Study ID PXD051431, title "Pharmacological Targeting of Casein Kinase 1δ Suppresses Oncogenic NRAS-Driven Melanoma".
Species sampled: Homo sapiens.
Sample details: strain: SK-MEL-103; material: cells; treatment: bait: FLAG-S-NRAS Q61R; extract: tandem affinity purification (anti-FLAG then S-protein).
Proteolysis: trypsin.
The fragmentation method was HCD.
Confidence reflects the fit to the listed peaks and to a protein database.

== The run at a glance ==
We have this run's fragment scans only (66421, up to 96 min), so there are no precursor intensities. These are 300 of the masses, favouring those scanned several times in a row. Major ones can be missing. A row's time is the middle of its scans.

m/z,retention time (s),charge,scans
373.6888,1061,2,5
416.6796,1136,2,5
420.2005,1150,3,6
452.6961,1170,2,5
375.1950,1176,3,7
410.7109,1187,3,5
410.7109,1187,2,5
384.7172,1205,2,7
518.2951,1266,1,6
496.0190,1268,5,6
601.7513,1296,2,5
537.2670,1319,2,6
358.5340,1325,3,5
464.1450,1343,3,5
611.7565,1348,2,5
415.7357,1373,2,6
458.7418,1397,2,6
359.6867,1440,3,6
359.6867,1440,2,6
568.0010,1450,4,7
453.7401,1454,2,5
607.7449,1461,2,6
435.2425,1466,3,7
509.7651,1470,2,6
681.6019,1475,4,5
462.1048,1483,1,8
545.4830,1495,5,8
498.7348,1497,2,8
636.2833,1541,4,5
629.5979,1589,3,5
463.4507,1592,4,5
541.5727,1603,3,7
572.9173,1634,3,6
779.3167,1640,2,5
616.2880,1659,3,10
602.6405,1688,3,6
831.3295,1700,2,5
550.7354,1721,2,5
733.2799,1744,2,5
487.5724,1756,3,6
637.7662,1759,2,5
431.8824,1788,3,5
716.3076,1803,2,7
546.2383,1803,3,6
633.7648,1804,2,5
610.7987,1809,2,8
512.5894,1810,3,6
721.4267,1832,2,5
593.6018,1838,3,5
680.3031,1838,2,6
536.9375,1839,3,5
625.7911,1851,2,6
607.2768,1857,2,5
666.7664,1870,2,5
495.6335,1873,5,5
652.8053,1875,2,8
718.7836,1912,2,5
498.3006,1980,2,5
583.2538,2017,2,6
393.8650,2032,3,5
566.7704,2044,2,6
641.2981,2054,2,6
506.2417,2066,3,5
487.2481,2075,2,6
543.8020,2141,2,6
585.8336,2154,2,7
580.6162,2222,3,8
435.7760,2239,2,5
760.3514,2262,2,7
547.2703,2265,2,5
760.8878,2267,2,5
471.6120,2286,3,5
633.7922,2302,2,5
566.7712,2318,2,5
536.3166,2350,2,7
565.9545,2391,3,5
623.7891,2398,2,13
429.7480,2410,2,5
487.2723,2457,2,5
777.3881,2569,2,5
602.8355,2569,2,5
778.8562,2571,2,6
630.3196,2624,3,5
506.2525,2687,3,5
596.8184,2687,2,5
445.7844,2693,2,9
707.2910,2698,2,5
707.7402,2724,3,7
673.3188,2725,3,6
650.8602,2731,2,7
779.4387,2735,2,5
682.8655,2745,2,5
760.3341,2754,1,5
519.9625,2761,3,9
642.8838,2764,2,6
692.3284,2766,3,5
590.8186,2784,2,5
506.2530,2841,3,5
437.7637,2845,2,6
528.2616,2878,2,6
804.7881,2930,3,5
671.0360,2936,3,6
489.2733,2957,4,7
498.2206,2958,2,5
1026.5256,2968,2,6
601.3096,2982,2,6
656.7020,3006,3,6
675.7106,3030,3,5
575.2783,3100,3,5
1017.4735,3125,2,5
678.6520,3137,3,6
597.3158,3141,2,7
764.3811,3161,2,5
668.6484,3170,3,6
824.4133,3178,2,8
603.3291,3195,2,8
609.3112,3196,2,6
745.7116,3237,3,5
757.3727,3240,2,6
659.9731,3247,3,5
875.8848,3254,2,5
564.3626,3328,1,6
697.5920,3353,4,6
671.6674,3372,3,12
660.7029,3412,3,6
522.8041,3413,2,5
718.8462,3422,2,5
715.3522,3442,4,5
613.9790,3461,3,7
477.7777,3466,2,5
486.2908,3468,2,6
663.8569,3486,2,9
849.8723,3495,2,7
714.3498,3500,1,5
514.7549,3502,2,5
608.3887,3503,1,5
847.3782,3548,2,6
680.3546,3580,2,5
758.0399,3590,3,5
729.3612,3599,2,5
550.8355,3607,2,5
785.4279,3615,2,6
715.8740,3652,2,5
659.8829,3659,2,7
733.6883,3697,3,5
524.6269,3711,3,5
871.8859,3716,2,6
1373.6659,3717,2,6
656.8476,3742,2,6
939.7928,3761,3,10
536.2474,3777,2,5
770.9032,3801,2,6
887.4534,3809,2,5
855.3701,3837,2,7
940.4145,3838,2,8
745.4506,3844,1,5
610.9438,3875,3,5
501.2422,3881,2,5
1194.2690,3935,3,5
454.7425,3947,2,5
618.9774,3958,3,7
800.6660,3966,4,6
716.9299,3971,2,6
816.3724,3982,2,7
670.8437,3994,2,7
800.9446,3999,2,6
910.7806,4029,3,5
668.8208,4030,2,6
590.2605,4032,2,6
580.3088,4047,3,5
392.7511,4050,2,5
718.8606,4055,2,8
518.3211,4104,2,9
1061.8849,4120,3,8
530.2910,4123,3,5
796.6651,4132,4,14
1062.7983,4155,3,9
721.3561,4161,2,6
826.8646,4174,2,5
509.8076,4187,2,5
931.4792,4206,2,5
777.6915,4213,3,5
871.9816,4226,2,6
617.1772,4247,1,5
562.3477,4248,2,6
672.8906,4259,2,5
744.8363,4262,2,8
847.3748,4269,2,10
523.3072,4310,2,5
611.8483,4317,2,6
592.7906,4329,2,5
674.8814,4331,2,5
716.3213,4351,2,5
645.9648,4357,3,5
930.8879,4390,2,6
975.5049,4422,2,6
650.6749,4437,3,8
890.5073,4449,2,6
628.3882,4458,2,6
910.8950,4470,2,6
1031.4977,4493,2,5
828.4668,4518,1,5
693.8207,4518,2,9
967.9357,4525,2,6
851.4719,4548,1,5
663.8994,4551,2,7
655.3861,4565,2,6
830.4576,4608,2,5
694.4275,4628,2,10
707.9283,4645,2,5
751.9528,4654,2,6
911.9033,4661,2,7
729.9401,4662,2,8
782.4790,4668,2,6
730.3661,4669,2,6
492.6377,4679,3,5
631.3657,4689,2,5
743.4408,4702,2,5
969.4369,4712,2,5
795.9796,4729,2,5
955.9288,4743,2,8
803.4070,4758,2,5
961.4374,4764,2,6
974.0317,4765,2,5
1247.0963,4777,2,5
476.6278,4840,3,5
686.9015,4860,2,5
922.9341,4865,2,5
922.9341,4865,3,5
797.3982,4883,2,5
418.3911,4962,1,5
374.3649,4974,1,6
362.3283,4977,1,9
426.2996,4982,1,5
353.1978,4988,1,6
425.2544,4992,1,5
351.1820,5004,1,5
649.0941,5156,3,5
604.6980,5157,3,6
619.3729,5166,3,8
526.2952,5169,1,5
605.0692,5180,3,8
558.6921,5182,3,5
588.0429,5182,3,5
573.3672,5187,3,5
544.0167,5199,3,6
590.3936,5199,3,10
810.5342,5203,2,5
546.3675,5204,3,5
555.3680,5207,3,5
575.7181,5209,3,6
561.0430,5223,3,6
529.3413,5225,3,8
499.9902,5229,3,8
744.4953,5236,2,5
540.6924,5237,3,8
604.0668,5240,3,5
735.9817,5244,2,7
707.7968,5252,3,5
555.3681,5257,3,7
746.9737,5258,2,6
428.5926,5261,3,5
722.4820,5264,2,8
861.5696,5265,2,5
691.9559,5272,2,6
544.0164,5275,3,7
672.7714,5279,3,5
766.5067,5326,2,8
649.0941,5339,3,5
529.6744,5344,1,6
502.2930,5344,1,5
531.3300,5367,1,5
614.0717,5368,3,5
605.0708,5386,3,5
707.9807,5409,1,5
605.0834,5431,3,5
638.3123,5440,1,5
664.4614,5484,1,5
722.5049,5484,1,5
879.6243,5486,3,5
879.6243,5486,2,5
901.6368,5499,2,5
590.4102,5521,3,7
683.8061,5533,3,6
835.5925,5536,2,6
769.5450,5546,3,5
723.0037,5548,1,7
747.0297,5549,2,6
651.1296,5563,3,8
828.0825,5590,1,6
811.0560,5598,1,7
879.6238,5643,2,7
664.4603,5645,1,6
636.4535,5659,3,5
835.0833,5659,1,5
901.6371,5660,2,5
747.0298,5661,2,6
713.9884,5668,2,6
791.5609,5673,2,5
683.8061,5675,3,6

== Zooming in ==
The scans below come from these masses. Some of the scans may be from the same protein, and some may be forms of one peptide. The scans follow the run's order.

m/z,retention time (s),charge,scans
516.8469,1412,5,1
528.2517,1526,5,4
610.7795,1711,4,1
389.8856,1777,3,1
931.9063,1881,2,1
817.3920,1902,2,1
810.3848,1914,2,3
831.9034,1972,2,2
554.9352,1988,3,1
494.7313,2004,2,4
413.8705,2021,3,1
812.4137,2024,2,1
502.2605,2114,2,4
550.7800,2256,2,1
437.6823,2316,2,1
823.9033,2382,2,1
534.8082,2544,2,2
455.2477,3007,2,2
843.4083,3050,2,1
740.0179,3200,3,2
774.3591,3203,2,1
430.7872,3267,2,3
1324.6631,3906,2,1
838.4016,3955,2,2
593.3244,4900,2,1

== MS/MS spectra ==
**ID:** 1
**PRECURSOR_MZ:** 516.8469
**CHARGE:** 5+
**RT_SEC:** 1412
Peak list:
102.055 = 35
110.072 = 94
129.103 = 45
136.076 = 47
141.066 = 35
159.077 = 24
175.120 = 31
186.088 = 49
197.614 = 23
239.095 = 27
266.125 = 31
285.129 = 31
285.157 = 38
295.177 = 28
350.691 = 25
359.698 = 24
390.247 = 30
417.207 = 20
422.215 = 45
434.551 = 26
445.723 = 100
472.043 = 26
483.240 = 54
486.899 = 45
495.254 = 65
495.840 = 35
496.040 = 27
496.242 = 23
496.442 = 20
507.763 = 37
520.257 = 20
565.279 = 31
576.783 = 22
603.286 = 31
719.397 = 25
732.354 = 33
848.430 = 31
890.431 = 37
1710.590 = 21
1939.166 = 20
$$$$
Labelled peaks: 102.055 [imm E] | 110.072 [imm H] | 136.076 [imm Y] | 175.120 [y1] | 186.088 [int. QG] | 266.125 [b2] | 285.157 [int. QGV] | 295.177 [y5++] | 350.691 [y6-H2O++] | 359.698 [y6++] | 390.247 [y3] | 417.207 [y7++] | 422.215 [b4] | 445.723 [y8++] | 495.254 [y9++] | 576.783 [y10++] | 890.431 [y8]
Best match: HQGVMVGMGQKDC(+57.02)YVGDEAQSKR
ID confidence: fairly confident
Also possible: none
From: Beta-actin-like protein 2 (ACTBL2, Q562R1)

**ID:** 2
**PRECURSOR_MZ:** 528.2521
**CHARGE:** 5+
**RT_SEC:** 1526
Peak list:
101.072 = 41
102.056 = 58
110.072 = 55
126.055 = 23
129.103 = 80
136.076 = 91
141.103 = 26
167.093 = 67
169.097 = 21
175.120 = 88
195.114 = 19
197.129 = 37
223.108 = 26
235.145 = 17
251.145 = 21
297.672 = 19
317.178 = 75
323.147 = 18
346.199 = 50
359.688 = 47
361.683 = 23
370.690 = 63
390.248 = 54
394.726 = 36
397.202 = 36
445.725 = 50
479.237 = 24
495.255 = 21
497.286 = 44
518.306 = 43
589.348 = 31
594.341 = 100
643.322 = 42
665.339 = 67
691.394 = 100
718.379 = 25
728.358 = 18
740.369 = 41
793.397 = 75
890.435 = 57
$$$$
Labelled peaks: 101.072 [imm Q] | 102.056 [imm E] | 110.072 [imm H] | 136.076 [imm Y] | 167.093 [a1] | 175.120 [y1] | 251.145 [y4-NH3++] | 323.147 [b2] | 390.248 [y3] | 445.725 [y8++] | 479.237 [b4] | 495.255 [y9++] | 518.306 [y4] | 589.348 [y5] | 890.435 [y8]
Best match: (+57.02)-HQGVMVGMGQKDC(+57.02)YVGDEAQSKR
ID confidence: doubtful
Also possible: H(+57.02)QGVMVGMGQKDC(+57.02)YVGDEAQSKR (doubtful)
From: Beta-actin-like protein 2 (ACTBL2, Q562R1), if the peptide is right

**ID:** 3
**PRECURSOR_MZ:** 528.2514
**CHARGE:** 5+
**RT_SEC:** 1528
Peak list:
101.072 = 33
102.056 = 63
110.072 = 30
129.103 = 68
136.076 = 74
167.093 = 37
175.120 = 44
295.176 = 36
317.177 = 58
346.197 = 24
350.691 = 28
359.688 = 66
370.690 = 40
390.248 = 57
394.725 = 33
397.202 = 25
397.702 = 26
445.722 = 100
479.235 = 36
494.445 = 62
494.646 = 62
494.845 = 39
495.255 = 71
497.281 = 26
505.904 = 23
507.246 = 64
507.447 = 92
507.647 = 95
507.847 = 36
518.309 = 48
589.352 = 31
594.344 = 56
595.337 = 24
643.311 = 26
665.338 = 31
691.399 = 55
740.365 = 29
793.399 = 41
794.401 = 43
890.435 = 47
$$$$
Labelled peaks: 101.072 [imm Q] | 102.056 [imm E] | 110.072 [imm H] | 136.076 [imm Y] | 167.093 [a1] | 175.120 [y1] | 295.176 [y5++] | 350.691 [y6-H2O++] | 390.248 [y3] | 445.722 [y8++] | 479.235 [b4] | 495.255 [y9++] | 518.309 [y4] | 890.435 [y8]
Best match: (+57.02)-HQGVMVGMGQKDC(+57.02)YVGDEAQSKR
ID confidence: tentative
Also possible: none
From: Beta-actin-like protein 2 (ACTBL2, Q562R1), if the peptide is right

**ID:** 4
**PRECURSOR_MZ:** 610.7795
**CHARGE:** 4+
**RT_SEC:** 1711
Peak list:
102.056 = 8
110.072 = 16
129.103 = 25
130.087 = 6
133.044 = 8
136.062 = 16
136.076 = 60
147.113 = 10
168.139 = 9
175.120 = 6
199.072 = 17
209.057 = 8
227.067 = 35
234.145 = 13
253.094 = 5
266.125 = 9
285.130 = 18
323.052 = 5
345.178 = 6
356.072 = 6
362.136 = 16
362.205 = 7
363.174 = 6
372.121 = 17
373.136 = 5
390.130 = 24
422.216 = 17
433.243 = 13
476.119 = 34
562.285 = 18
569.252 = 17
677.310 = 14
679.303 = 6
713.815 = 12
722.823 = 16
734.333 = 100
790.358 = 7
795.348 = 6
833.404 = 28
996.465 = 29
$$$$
Labelled peaks: 102.056 [imm E] | 110.072 [imm H] | 129.103 [y1-H2O] | 130.087 [y1-NH3] | 133.044 [imm C(cam)] | 136.076 [imm Y] | 147.113 [y1] | 234.145 [y2] | 266.125 [b2] | 285.130 [b5++] | 345.178 [y3-NH3] | 362.205 [y3] | 363.174 [b7++] | 373.136 [int. GDEA] | 422.216 [b4] | 433.243 [y4] | 562.285 [y5] | 569.252 [b5] | 677.310 [y6] | 734.333 [y7] | 833.404 [y8] | 996.465 [y9]
Best match: HQGVM(+15.99)VGMGQKDC(+57.02)YVGDEAQSK
ID confidence: confident
Also possible: none
From: Beta-actin-like protein 2 (ACTBL2, Q562R1)

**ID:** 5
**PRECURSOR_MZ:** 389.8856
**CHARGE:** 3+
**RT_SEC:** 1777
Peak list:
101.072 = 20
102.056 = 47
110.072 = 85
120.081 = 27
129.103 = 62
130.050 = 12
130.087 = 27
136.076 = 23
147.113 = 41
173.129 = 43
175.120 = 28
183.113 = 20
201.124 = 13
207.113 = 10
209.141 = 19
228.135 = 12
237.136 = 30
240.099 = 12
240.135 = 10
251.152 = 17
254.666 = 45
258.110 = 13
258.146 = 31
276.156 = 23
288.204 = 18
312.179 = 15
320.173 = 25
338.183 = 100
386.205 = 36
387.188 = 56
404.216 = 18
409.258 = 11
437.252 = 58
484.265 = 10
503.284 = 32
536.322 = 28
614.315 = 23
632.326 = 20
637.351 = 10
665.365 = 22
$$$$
Labelled peaks: 101.072 [imm Q] | 102.056 [imm E] | 110.072 [imm H] | 129.103 [y1-H2O] | 130.087 [y1-NH3] | 147.113 [y1] | 173.129 [a2] | 183.113 [b2-H2O] | 201.124 [b2] | 209.141 [int. HV-CO] | 228.135 [int. VQ] | 237.136 [int. HV] | 240.099 [int. QE-H2O] | 251.152 [int. IH] | 258.110 [int. QE] | 258.146 [y2-H2O] | 276.156 [y2] | 320.173 [b3-H2O] | 338.183 [b3] | 386.205 [y3-H2O] | 387.188 [y3-NH3] | 404.216 [y3] | 409.258 [a4] | 437.252 [b4] | 484.265 [y8++] | 503.284 [y4] | 536.322 [b5] | 614.315 [y5-H2O] | 632.326 [y5] | 665.365 [b6]
Best match: SIHVVEVQEK
ID confidence: confident
Also possible: none
From: F-actin-capping protein subunit beta (CAPZB, P47756)

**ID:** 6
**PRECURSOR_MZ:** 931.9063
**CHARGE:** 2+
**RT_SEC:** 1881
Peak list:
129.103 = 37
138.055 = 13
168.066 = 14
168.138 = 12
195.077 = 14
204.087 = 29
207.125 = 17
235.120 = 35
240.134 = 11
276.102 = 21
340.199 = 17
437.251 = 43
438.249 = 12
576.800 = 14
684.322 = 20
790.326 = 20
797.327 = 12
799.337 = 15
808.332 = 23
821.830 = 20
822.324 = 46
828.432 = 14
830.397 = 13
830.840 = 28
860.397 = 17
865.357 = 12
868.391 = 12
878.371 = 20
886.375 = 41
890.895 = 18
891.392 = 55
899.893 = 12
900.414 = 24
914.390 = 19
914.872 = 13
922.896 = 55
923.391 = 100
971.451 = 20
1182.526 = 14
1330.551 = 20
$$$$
Labelled peaks: 207.125 [int. PH-CO] | 235.120 [int. PH] | 276.102 [b2] | 340.199 [y3] | 437.251 [y4] | 684.322 [y6] | 799.337 [y7] | 821.830 [b14-H2O++] | 822.324 [b14-NH3++] | 830.840 [b14++] | 878.371 [b7] | 886.375 [y8] | 922.896 [prec-H2O++] | 923.391 [prec-NH3++] | 1330.551 [y12]
Best match: QM(+15.99)EKDETVSDC(+57.02)SPHIA
ID confidence: confident
Also possible: none
From: F-actin-capping protein subunit beta (CAPZB, P47756)

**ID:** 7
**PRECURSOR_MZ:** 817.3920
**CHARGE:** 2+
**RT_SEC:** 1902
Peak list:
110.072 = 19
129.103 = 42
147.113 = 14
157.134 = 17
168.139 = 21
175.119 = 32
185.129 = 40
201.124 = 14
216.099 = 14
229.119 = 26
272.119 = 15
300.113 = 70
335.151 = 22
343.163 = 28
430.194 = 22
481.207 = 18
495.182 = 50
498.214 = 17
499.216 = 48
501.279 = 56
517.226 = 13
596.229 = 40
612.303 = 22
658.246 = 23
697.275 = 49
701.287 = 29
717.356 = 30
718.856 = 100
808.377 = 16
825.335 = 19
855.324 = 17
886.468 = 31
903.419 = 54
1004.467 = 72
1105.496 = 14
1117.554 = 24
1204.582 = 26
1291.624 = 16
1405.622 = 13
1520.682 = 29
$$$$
Labelled peaks: none made
Best match: unassigned

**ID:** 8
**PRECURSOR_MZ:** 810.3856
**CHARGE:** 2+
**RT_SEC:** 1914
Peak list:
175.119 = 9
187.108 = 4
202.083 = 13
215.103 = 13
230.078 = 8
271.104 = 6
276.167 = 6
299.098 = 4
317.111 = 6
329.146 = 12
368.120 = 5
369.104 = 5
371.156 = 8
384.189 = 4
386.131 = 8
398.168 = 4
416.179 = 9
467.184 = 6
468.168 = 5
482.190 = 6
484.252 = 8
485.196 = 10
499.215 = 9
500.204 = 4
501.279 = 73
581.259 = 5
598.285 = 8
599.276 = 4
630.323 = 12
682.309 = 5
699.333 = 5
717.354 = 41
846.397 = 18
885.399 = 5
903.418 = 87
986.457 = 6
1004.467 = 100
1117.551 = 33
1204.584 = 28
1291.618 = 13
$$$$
Labelled peaks: 175.119 [y1] | 187.108 [a2] | 202.083 [int. NS] | 215.103 [b2] | 230.078 [int. DN] | 276.167 [y2] | 299.098 [int. DNS-H2O] | 317.111 [int. DNS] | 329.146 [b3] | 398.168 [b4-H2O] | 416.179 [b4] | 484.252 [y4-NH3] | 485.196 [b5-H2O] | 501.279 [y4] | 598.285 [b6-H2O] | 630.323 [y5] | 699.333 [b7-H2O] | 846.397 [y7] | 885.399 [b9-H2O] | 986.457 [y9-H2O] | 1004.467 [y9] | 1117.551 [y10] | 1204.584 [y11] | 1291.618 [y12]
Best match: VDNSSLTGESEPQTR
ID confidence: confident
Also possible: none
From: Sodium/potassium-transporting ATPase subunit alpha-1 (ATP1A1, P05023) (or a close relative)

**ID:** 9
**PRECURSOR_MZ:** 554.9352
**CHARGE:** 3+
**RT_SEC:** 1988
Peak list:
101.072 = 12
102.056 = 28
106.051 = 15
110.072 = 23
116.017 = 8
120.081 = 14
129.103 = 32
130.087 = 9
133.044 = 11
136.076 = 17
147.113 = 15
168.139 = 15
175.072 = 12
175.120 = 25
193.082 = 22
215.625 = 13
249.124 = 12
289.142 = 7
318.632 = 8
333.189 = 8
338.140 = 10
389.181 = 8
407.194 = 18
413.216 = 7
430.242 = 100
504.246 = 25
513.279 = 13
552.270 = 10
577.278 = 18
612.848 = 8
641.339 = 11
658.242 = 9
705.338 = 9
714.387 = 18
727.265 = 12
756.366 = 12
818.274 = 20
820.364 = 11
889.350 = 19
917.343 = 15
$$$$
Labelled peaks: 102.056 [imm E] | 136.076 [imm Y] | 175.120 [y1] | 215.625 [y4++] | 289.142 [y5++] | 333.189 [y3] | 389.181 [b3-H2O] | 407.194 [b3] | 413.216 [y4-NH3] | 430.242 [y4] | 504.246 [b4] | 513.279 [y5-CH4SO] | 552.270 [int. PPLED] | 577.278 [y5] | 641.339 [y7-CH4SO] | 705.338 [y7] | 714.387 [b6] | 756.366 [y8-CH4SO] | 820.364 [y8]
Best match: KYDPPLEDGAM(+15.99)PSAR
ID confidence: confident
Also possible: none
From: F-actin-capping protein subunit beta (CAPZB, P47756)

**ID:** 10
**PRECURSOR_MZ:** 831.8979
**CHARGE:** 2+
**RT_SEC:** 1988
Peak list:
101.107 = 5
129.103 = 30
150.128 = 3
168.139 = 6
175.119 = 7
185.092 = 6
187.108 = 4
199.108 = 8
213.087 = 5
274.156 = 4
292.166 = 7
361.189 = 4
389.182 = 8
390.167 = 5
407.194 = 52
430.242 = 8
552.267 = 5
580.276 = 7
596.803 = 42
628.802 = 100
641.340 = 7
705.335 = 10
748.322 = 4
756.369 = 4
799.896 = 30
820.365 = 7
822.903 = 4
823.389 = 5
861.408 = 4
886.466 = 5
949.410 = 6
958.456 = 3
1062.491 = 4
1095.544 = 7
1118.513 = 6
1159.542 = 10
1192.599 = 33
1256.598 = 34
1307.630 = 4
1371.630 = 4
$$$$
The same neutral mass as scan 9, at another charge and at about the same time. Shared peaks include that scan's b3, y1, y4, y7 and y8.
Labelled peaks: 101.107 [a1] | 175.119 [y1] | 185.092 [int. PS] | 213.087 [int. DP] | 274.156 [b2-H2O] | 292.166 [b2] | 389.182 [b3-H2O] | 390.167 [b3-NH3] | 407.194 [b3] | 430.242 [y4] | 552.267 [int. PPLED] | 580.276 [y11++] | 596.803 [y12-CH4SO++] | 628.802 [y12++] | 641.340 [y7-CH4SO] | 705.335 [y7] | 756.369 [y8-CH4SO] | 799.896 [prec-CH4SO++] | 820.365 [y8] | 823.389 [prec-NH3++] | 949.410 [y9] | 958.456 [b8] | 1062.491 [y10] | 1095.544 [y11-CH4SO] | 1159.542 [y11] | 1192.599 [y12-CH4SO] | 1256.598 [y12] | 1307.630 [y13-CH4SO] | 1371.630 [y13]
Best match: KYDPPLEDGAM(+15.99)PSAR
ID confidence: confident
Also possible: none
From: F-actin-capping protein subunit beta (CAPZB, P47756)

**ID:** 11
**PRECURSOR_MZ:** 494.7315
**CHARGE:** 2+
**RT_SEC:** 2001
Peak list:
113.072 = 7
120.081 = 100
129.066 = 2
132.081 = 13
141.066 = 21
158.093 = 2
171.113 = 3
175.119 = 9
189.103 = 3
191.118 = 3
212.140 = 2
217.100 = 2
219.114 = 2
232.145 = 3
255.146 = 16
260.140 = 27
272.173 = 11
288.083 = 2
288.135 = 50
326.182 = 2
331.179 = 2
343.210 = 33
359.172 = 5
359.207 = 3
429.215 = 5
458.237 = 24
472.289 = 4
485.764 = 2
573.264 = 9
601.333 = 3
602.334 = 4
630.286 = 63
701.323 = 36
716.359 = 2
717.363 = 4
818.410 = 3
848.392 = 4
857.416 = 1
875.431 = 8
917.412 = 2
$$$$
Labelled peaks: none made
Best match: unidentified

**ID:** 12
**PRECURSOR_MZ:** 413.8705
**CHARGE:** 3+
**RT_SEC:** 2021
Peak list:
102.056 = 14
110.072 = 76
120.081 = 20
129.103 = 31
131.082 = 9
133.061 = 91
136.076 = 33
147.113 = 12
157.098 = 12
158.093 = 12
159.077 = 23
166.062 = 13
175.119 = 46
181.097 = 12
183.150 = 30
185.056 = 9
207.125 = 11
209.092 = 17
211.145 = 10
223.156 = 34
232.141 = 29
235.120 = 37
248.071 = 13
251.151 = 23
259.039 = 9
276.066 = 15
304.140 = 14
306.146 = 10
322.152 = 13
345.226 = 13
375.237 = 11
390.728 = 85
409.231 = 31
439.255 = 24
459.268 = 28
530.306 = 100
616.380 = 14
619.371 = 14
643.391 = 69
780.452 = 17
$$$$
Labelled peaks: 110.072 [imm H] | 158.093 [y1-NH3] | 175.119 [y1] | 207.125 [int. PH-CO] | 223.156 [int. HI-CO] | 232.141 [y2] | 235.120 [int. PH] | 248.071 [a2] | 251.151 [int. HI] | 276.066 [b2] | 304.140 [int. SPH-H2O] | 322.152 [int. SPH] | 345.226 [y3] | 390.728 [y7++] | 439.255 [y8++] | 459.268 [y4] | 530.306 [y5] | 643.391 [y6] | 780.452 [y7]
Best match: DC(+57.02)SPHIANIGR
ID confidence: confident
Also possible: none
From: F-actin-capping protein subunit beta (CAPZB, P47756)

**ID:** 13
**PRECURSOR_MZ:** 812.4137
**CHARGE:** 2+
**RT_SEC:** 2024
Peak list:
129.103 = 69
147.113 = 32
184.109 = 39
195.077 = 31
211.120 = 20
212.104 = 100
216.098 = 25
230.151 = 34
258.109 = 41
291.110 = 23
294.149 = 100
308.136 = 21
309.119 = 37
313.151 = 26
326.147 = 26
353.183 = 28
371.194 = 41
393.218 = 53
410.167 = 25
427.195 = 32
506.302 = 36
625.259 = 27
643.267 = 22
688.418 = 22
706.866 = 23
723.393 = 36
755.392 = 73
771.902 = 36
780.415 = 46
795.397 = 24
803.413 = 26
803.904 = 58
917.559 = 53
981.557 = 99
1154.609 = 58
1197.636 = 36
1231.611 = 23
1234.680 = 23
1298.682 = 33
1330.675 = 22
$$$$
Labelled peaks: 129.103 [y1-H2O] | 147.113 [y1] | 184.109 [a2] | 195.077 [b2-NH3] | 212.104 [b2] | 216.098 [int. NT] | 230.151 [y2-CH4SO] | 294.149 [y2] | 308.136 [b3-H2O] | 309.119 [b3-NH3] | 313.151 [int. PNT] | 326.147 [b3] | 393.218 [y3] | 410.167 [b4-NH3] | 427.195 [b4] | 506.302 [y4] | 625.259 [b6-H2O] | 643.267 [b6] | 688.418 [int. PQHLLV] | 706.866 [y12++] | 723.393 [y13-CH4SO++] | 755.392 [y13++] | 780.415 [prec-CH4SO++] | 803.413 [prec-H2O++] | 803.904 [prec-NH3++] | 917.559 [y8-CH4SO] | 981.557 [y8] | 1197.636 [y10] | 1231.611 [b11] | 1234.680 [y11-CH4SO] | 1298.682 [y11] | 1330.675 [b12]
Best match: NPNTSEPQHLLVM(+15.99)K
ID confidence: confident
Also possible: none
From: Sodium/potassium-transporting ATPase subunit alpha-1 (ATP1A1, P05023)

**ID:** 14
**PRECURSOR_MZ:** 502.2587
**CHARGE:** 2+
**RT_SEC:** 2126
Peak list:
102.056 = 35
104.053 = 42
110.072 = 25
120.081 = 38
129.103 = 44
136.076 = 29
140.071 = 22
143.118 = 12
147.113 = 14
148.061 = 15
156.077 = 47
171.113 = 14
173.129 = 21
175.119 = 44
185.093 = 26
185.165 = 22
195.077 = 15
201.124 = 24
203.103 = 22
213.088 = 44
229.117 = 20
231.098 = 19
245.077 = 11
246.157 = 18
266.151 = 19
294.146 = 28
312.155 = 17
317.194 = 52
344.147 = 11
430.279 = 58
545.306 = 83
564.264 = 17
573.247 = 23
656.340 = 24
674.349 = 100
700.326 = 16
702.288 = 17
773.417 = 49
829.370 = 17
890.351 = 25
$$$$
Labelled peaks: 102.056 [a1] | 175.119 [y1] | 203.103 [a2] | 213.088 [b2-H2O] | 231.098 [b2] | 312.155 [b3-H2O] | 545.306 [y4] | 656.340 [y5-H2O] | 674.349 [y5] | 773.417 [y6]
Best match: ETVEQEIR
ID confidence: confident
Also possible: none
From: Dynein axonemal heavy chain 2 (DNAH2, Q9P225)

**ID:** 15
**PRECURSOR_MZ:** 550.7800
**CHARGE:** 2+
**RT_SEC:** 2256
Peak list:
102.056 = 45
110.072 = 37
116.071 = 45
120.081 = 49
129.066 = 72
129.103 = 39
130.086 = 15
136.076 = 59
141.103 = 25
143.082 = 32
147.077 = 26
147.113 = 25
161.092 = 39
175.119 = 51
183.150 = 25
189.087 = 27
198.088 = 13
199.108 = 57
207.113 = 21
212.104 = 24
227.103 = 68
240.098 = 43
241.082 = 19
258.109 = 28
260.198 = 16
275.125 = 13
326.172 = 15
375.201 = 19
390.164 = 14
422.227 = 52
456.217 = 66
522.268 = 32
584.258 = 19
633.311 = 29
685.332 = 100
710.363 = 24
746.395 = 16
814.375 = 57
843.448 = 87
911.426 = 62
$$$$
Labelled peaks: 102.056 [a1] | 129.103 [y1-H2O] | 130.086 [y1-NH3] | 147.113 [y1] | 240.098 [b2-H2O] | 241.082 [b2-NH3] | 258.109 [b2] | 260.198 [y2] | 326.172 [int. PLD] | 422.227 [y7++] | 584.258 [int. PLDEE] | 633.311 [y5] | 746.395 [y6] | 843.448 [y7]
Best match: EQPLDEELK
ID confidence: confident
Also possible: none
From: Sodium/potassium-transporting ATPase subunit alpha-1 (ATP1A1, P05023)

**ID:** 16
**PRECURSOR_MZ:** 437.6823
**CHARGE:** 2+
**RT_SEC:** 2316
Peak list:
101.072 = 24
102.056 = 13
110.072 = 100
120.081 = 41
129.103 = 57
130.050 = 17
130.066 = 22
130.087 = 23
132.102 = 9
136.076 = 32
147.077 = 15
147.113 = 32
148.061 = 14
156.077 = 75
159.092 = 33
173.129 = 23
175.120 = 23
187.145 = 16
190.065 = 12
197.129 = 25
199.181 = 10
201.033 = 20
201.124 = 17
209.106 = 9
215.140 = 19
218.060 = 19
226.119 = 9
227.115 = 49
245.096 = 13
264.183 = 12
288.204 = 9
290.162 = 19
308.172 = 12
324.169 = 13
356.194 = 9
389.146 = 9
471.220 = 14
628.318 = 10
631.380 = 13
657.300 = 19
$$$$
Labelled peaks: 110.072 [imm H] | 156.077 [y1] | 159.092 [imm W] | 190.065 [a2] | 218.060 [b2] | 356.194 [y3] | 389.146 [int. WDS] | 471.220 [y4] | 657.300 [y5]
Best match: GC(+57.02)WDSIH
ID confidence: fairly confident
Also possible: none
From: F-actin-capping protein subunit beta (CAPZB, P47756)

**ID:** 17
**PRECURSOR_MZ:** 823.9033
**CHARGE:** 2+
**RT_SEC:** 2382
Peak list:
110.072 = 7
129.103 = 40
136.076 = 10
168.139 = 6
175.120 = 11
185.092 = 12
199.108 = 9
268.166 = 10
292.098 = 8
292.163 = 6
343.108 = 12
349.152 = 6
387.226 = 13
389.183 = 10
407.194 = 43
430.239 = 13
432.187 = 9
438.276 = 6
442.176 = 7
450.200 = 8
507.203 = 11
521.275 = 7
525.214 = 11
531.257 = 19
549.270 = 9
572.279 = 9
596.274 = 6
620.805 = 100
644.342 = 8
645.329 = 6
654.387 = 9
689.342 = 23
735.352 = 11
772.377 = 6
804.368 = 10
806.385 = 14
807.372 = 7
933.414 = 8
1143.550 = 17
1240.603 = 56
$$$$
Relative to scan 10, this peptide measures about 15.99 Da lighter. Recurring here: scan 10's b2, b3, y1 and y4. Moved by the same mass, divided by the ion's charge: scan 10's y7 to 689.342, y8 to 804.368, y9 to 933.414, y11 to 1143.550, y11++ to 572.279.
Labelled peaks: 136.076 [imm Y] | 175.120 [y1] | 185.092 [int. PS] | 292.163 [b2] | 389.183 [b3-H2O] | 407.194 [b3] | 430.239 [y4] | 572.279 [y11++] | 620.805 [y12++] | 689.342 [y7] | 804.368 [y8] | 933.414 [y9] | 1143.550 [y11] | 1240.603 [y12]
Best match: KYDPPLEDGAMPSAR
ID confidence: confident
Also possible: none
From: F-actin-capping protein subunit beta (CAPZB, P47756)

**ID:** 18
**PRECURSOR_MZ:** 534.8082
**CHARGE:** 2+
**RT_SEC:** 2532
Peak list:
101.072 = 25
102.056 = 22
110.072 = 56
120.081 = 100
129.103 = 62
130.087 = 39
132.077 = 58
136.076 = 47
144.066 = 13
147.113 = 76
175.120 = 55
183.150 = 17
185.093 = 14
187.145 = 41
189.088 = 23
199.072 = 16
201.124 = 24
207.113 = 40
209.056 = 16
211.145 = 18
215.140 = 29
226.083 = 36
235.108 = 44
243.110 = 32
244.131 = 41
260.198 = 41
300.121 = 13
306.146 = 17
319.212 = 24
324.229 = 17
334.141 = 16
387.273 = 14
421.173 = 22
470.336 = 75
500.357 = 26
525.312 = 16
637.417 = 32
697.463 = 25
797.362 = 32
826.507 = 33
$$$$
Labelled peaks: 101.072 [imm Q] | 102.056 [imm E] | 129.103 [y1-H2O] | 130.087 [y1-NH3] | 147.113 [y1] | 226.083 [b2-NH3] | 243.110 [b2] | 260.198 [y2] | 324.229 [int. LPI] | 470.336 [y4] | 697.463 [y6] | 826.507 [y7]
Best match: NQENLPILK
ID confidence: confident
Also possible: none
From: Sodium/potassium-transporting ATPase subunit alpha-1 (ATP1A1, P05023)

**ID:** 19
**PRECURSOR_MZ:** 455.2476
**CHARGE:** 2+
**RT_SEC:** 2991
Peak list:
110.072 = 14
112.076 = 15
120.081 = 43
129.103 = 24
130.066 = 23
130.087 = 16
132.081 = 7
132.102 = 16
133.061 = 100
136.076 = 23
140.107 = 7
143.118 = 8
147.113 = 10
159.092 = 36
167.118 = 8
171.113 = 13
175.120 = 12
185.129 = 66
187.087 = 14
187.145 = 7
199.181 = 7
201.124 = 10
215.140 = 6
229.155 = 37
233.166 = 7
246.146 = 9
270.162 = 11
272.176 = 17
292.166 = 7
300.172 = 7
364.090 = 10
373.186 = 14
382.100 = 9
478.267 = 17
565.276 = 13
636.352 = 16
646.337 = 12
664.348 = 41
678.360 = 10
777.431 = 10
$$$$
Labelled peaks: 120.081 [imm F] | 133.061 [y1] | 159.092 [imm W] | 246.146 [y2] | 478.267 [b4] | 636.352 [a5] | 646.337 [b5-H2O] | 664.348 [b5] | 777.431 [b6]
Best match: TFTKWIN
ID confidence: leaning
Also possible: none
From: Dystonin (DST, Q03001) (or a close relative), if the peptide is right

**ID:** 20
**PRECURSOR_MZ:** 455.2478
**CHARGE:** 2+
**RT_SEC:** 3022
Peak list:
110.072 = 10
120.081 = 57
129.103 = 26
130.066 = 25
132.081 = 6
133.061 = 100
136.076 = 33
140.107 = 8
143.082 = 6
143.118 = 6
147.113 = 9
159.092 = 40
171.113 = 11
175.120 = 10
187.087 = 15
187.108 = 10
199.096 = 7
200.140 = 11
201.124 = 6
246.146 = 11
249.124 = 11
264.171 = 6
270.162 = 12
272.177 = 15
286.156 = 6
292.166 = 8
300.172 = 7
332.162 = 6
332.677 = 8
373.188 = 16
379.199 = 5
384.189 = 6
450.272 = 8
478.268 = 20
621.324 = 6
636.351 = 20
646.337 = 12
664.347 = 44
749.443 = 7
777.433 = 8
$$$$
Labelled peaks: 120.081 [imm F] | 133.061 [y1] | 159.092 [imm W] | 246.146 [y2] | 249.124 [b2] | 272.177 [int. WI-CO] | 300.172 [int. WI] | 332.162 [b3-H2O] | 332.677 [b5++] | 450.272 [a4] | 478.268 [b4] | 636.351 [a5] | 646.337 [b5-H2O] | 664.347 [b5] | 777.433 [b6]
Best match: TFTKWIN
ID confidence: fairly confident
Also possible: none
From: Dystonin (DST, Q03001) (or a close relative)

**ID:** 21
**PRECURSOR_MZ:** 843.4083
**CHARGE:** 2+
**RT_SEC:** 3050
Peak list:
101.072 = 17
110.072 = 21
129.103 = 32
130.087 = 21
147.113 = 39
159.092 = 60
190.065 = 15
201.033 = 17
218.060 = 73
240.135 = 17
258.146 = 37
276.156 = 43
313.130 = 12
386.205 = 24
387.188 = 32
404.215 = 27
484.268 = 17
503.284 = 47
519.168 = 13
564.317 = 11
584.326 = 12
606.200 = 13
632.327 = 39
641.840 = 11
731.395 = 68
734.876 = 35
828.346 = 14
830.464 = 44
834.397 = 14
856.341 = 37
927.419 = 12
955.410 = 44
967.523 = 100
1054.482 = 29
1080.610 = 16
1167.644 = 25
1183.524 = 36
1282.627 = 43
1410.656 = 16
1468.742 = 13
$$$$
Against scan 5, this peptide measures about 518.17 Da heavier. The peaks in common include scan 5's y1, y2, y3, y4, y5 and y8++. Moved by the same mass: scan 5's b3 to 856.341 (b7 here), b4 to 955.410 (b8 here), b5 to 1054.482 (b9 here), b6 to 1183.524 (b10 here).
Labelled peaks: 101.072 [imm Q] | 110.072 [imm H] | 129.103 [y1-H2O] | 130.087 [y1-NH3] | 147.113 [y1] | 159.092 [imm W] | 190.065 [a2] | 218.060 [b2] | 258.146 [y2-H2O] | 276.156 [y2] | 386.205 [y3-H2O] | 387.188 [y3-NH3] | 404.215 [y3] | 484.268 [y8++] | 503.284 [y4] | 519.168 [b4] | 584.326 [y10++] | 606.200 [b5] | 632.327 [y5] | 641.840 [y11++] | 731.395 [y6] | 734.876 [y12++] | 828.346 [a7] | 830.464 [y7] | 834.397 [prec-H2O++] | 856.341 [b7] | 927.419 [a8] | 955.410 [b8] | 967.523 [y8] | 1054.482 [b9] | 1080.610 [y9] | 1167.644 [y10] | 1183.524 [b10] | 1410.656 [b12] | 1468.742 [y12]
Best match: GC(+57.02)WDSIHVVEVQEK
ID confidence: confident
Also possible: none
From: F-actin-capping protein subunit beta (CAPZB, P47756)

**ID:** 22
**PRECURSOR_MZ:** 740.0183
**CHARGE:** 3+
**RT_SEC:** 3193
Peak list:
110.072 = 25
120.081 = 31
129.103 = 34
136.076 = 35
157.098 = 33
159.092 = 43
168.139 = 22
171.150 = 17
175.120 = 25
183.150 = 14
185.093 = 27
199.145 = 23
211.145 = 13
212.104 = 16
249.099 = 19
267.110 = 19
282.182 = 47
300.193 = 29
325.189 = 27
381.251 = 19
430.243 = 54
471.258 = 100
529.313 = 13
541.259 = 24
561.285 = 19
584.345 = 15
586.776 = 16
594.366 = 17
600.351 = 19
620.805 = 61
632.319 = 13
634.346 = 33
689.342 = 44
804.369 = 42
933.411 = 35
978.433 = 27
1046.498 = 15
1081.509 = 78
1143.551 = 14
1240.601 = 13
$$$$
Against scan 17, this peptide measures about 571.24 Da heavier. The peaks in common include scan 17's y1, y4, y7, y8, y9, y11, y12 and y12++. Moved by the same mass: scan 17's b3 to 978.433 (b8 here).
Labelled peaks: 136.076 [imm Y] | 157.098 [a2] | 159.092 [imm W] | 175.120 [y1] | 183.150 [int. PL-CO] | 185.093 [b2] | 211.145 [int. PL] | 430.243 [y4] | 561.285 [y5] | 586.776 [b10++] | 620.805 [y12++] | 632.319 [y6] | 689.342 [y7] | 804.369 [y8] | 933.411 [y9] | 978.433 [b8] | 1046.498 [y10] | 1143.551 [y11] | 1240.601 [y12]
Best match: SPWSNKYDPPLEDGAMPSAR
ID confidence: confident
Also possible: none
From: F-actin-capping protein subunit beta (CAPZB, P47756)

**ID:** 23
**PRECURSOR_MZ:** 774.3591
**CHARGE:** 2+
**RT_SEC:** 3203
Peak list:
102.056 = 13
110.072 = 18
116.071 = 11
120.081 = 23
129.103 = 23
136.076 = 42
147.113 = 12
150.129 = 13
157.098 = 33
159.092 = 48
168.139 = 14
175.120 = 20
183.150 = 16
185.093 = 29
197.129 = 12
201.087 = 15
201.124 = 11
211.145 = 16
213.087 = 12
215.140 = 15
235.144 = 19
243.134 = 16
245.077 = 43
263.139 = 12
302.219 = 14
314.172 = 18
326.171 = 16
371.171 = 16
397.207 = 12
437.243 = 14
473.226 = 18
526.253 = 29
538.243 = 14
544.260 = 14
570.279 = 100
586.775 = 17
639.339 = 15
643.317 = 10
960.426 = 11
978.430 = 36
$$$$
Against scan 22, this peptide measures about 670.33 Da lighter. The peaks in common include that scan's b2, b8 and b10++. Shifted by that mass: scan 22's y11 to 473.226 (y4 here), y12 to 570.279 (y5 here).
Labelled peaks: 102.056 [imm E] | 136.076 [imm Y] | 157.098 [a2] | 159.092 [imm W] | 183.150 [int. PL-CO] | 185.093 [b2] | 211.145 [int. PL] | 213.087 [int. DP] | 215.140 [int. LE-CO] | 243.134 [int. LE] | 245.077 [y2-H2O] | 371.171 [b3] | 437.243 [int. PPLE] | 473.226 [y4] | 538.243 [b9++] | 570.279 [y5] | 586.775 [b10++] | 643.317 [b11++] | 960.426 [b8-H2O] | 978.430 [b8]
Best match: SPWSNKYDPPLED
ID confidence: confident
Also possible: none
From: F-actin-capping protein subunit beta (CAPZB, P47756)

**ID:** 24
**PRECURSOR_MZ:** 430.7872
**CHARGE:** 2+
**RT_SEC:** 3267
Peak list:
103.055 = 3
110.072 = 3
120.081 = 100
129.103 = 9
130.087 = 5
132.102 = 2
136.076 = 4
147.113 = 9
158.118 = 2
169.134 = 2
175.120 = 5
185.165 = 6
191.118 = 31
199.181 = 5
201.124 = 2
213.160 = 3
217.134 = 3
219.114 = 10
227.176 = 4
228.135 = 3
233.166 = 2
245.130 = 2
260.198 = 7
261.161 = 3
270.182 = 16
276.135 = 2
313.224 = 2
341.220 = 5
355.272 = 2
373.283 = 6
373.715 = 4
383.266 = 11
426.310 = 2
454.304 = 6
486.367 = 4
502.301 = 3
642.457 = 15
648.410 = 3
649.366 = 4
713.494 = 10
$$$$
Labelled peaks: 120.081 [imm F] | 129.103 [y1-H2O] | 130.087 [y1-NH3] | 147.113 [y1] | 185.165 [int. VI-CO] | 191.118 [a2] | 199.181 [int. IL-CO] | 213.160 [int. VI] | 219.114 [b2] | 227.176 [int. IL] | 228.135 [int. AGV] | 260.198 [y2] | 270.182 [int. GVI] | 276.135 [b3] | 341.220 [int. AGVI] | 355.272 [y3-H2O] | 373.283 [y3] | 383.266 [int. GVIL] | 486.367 [y4] | 642.457 [y6] | 713.494 [y7]
Best match: FAGVILIK
ID confidence: confident
Also possible: none
From: F-actin-capping protein subunit beta (CAPZB, P47756)

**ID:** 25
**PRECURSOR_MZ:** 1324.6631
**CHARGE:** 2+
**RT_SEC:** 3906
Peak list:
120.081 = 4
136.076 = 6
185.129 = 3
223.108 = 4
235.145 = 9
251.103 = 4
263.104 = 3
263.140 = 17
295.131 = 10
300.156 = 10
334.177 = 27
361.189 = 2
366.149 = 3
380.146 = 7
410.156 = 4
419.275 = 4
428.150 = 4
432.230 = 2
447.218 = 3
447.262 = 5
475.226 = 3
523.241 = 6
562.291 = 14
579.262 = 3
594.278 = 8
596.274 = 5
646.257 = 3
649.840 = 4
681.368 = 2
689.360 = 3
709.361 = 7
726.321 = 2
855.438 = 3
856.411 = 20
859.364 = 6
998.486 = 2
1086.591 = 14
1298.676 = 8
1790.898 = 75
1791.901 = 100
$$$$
Labelled peaks: 136.076 [imm Y] | 380.146 [int. SYE] | 475.226 [y4] | 649.840 [y12++] | 689.360 [y6] | 1086.591 [y10] | 1298.676 [y12] | 1790.898 [y16] | 1791.901 [y16 iso1]
Best match: AAASSSPERSYELPDGQVITIGNER picked at isotope +1
ID confidence: tentative
Also possible: none
From: Beta-actin-like protein 2 (ACTBL2, Q562R1), if the peptide is right

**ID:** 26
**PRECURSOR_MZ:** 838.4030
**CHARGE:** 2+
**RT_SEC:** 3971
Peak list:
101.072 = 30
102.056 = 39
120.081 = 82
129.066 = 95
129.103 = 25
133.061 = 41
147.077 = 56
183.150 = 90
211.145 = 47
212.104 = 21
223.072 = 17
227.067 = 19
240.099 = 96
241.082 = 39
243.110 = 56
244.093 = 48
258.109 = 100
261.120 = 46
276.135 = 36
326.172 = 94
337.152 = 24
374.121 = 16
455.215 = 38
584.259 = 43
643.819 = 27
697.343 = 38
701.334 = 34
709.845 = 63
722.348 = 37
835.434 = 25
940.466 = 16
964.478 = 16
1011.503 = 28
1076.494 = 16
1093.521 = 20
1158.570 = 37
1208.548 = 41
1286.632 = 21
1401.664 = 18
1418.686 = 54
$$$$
Compared with scan 15, the neutral mass is about 575.25 Da heavier. The peaks in common include that scan's b2. Moved by the same mass, divided by the ion's charge: that scan's y1 to 722.348 (y6 here), y2 to 835.434 (y7 here), y5 to 1208.548 (y10 here), y7 to 1418.686 (y12 here), y7++ to 709.845 (y12++ here).
Labelled peaks: 101.072 [imm Q] | 102.056 [a1] | 120.081 [imm F] | 133.061 [y1] | 183.150 [int. PL-CO] | 211.145 [int. PL] | 240.099 [b2-H2O] | 241.082 [b2-NH3] | 243.110 [y2-H2O] | 244.093 [y2-NH3] | 258.109 [b2] | 261.120 [y2] | 276.135 [int. FQ] | 326.172 [int. PLD] | 337.152 [b3-H2O] | 374.121 [int. DEE] | 455.215 [int. PLDE] | 584.259 [int. PLDEE] | 697.343 [int. PLDEEL] | 701.334 [y12-NH3++] | 709.845 [y12++] | 722.348 [y6] | 835.434 [y7] | 964.478 [y8] | 1076.494 [y9-NH3] | 1093.521 [y9] | 1208.548 [y10] | 1401.664 [y12-NH3] | 1418.686 [y12]
Best match: EQPLDEELKDAFQN
ID confidence: confident
Also possible: none
From: Sodium/potassium-transporting ATPase subunit alpha-1 (ATP1A1, P05023)

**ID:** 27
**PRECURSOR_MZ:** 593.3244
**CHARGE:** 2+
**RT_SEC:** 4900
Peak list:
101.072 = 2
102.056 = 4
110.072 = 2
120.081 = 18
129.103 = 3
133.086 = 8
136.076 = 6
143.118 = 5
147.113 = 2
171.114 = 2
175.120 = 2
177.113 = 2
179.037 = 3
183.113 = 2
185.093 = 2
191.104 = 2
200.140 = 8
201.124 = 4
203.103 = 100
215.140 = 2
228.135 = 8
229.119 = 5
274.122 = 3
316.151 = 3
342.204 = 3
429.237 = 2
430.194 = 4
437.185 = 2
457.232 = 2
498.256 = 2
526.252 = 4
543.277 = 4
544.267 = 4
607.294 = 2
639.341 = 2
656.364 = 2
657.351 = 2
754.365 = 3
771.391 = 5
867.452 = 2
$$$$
Labelled peaks: 183.113 [int. LS-H2O] | 185.093 [y2-H2O] | 200.140 [a2] | 201.124 [int. LS] | 203.103 [y2] | 228.135 [b2] | 229.119 [int. DL] | 316.151 [int. LSD] | 342.204 [int. DLI] | 429.237 [int. LSDL] | 430.194 [b4] | 457.232 [int. DLID] | 526.252 [b5-NH3] | 543.277 [b5] | 639.341 [b6-NH3] | 656.364 [b6] | 754.365 [b7-NH3] | 771.391 [b7] | 867.452 [b8-NH3]
Best match: NLSDLIDLVPS
ID confidence: confident
Also possible: none
From: F-actin-capping protein subunit beta (CAPZB, P47756)

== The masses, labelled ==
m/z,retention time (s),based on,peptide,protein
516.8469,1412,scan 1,HQGVMVGMGQKDC(+57.02)YVGDEAQSKR,ACTBL2
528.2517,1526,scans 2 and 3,(+57.02)-HQGVMVGMGQKDC(+57.02)YVGDEAQSKR (only a guess),"ACTBL2, if the peptide is right"
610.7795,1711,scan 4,HQGVM(+15.99)VGMGQKDC(+57.02)YVGDEAQSK,ACTBL2
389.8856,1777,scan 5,SIHVVEVQEK,CAPZB
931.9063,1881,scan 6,QM(+15.99)EKDETVSDC(+57.02)SPHIA,CAPZB
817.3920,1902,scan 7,unknown,-
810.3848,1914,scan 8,VDNSSLTGESEPQTR,ATP1A1 (or a close relative)
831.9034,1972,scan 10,KYDPPLEDGAM(+15.99)PSAR,CAPZB
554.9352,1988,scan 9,KYDPPLEDGAM(+15.99)PSAR,CAPZB
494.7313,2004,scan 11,unknown,-
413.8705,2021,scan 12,DC(+57.02)SPHIANIGR,CAPZB
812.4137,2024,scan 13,NPNTSEPQHLLVM(+15.99)K,ATP1A1
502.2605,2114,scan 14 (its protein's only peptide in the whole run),ETVEQEIR,DNAH2 (rests on one peptide)
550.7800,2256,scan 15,EQPLDEELK,ATP1A1
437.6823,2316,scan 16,GC(+57.02)WDSIH,CAPZB
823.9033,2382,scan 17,KYDPPLEDGAMPSAR,CAPZB
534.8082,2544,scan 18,NQENLPILK,ATP1A1
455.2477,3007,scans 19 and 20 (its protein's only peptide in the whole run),TFTKWIN,DST (or a close relative) (rests on one peptide)
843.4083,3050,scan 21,GC(+57.02)WDSIHVVEVQEK,CAPZB
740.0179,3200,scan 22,SPWSNKYDPPLEDGAMPSAR,CAPZB
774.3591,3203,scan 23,SPWSNKYDPPLED,CAPZB
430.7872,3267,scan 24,FAGVILIK,CAPZB
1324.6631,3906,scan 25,AAASSSPERSYELPDGQVITIGNER picked at isotope +1 (uncertain),"ACTBL2, if the peptide is right"
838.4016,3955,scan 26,EQPLDEELKDAFQN,ATP1A1
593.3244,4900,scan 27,NLSDLIDLVPS,CAPZB

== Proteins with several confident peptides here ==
- Scans 1 and 4: 2 peptides of Beta-actin-like protein 2 (ACTBL2, Q562R1). These scans cover residues 41-63 of its 376 residues. Scans 2, 3 and 25 may belong here too.
- Scans 5, 6, 9, 10, 12, 16, 17, 21, 22, 23, 24 and 27: 10 peptides of F-actin-capping protein subunit beta (CAPZB, P47756). These scans cover residues 24-34, 73-92, 128-135, 146-159 and 196-215 of its 272 residues.
- Scans 8, 13, 15, 18 and 26: 5 peptides of Sodium/potassium-transporting ATPase subunit alpha-1 (ATP1A1, P05023). These scans cover residues 213-227, 436-444, 495-508 and 527-540 of its 1023 residues. 1 of the peptides could also come from a close relative.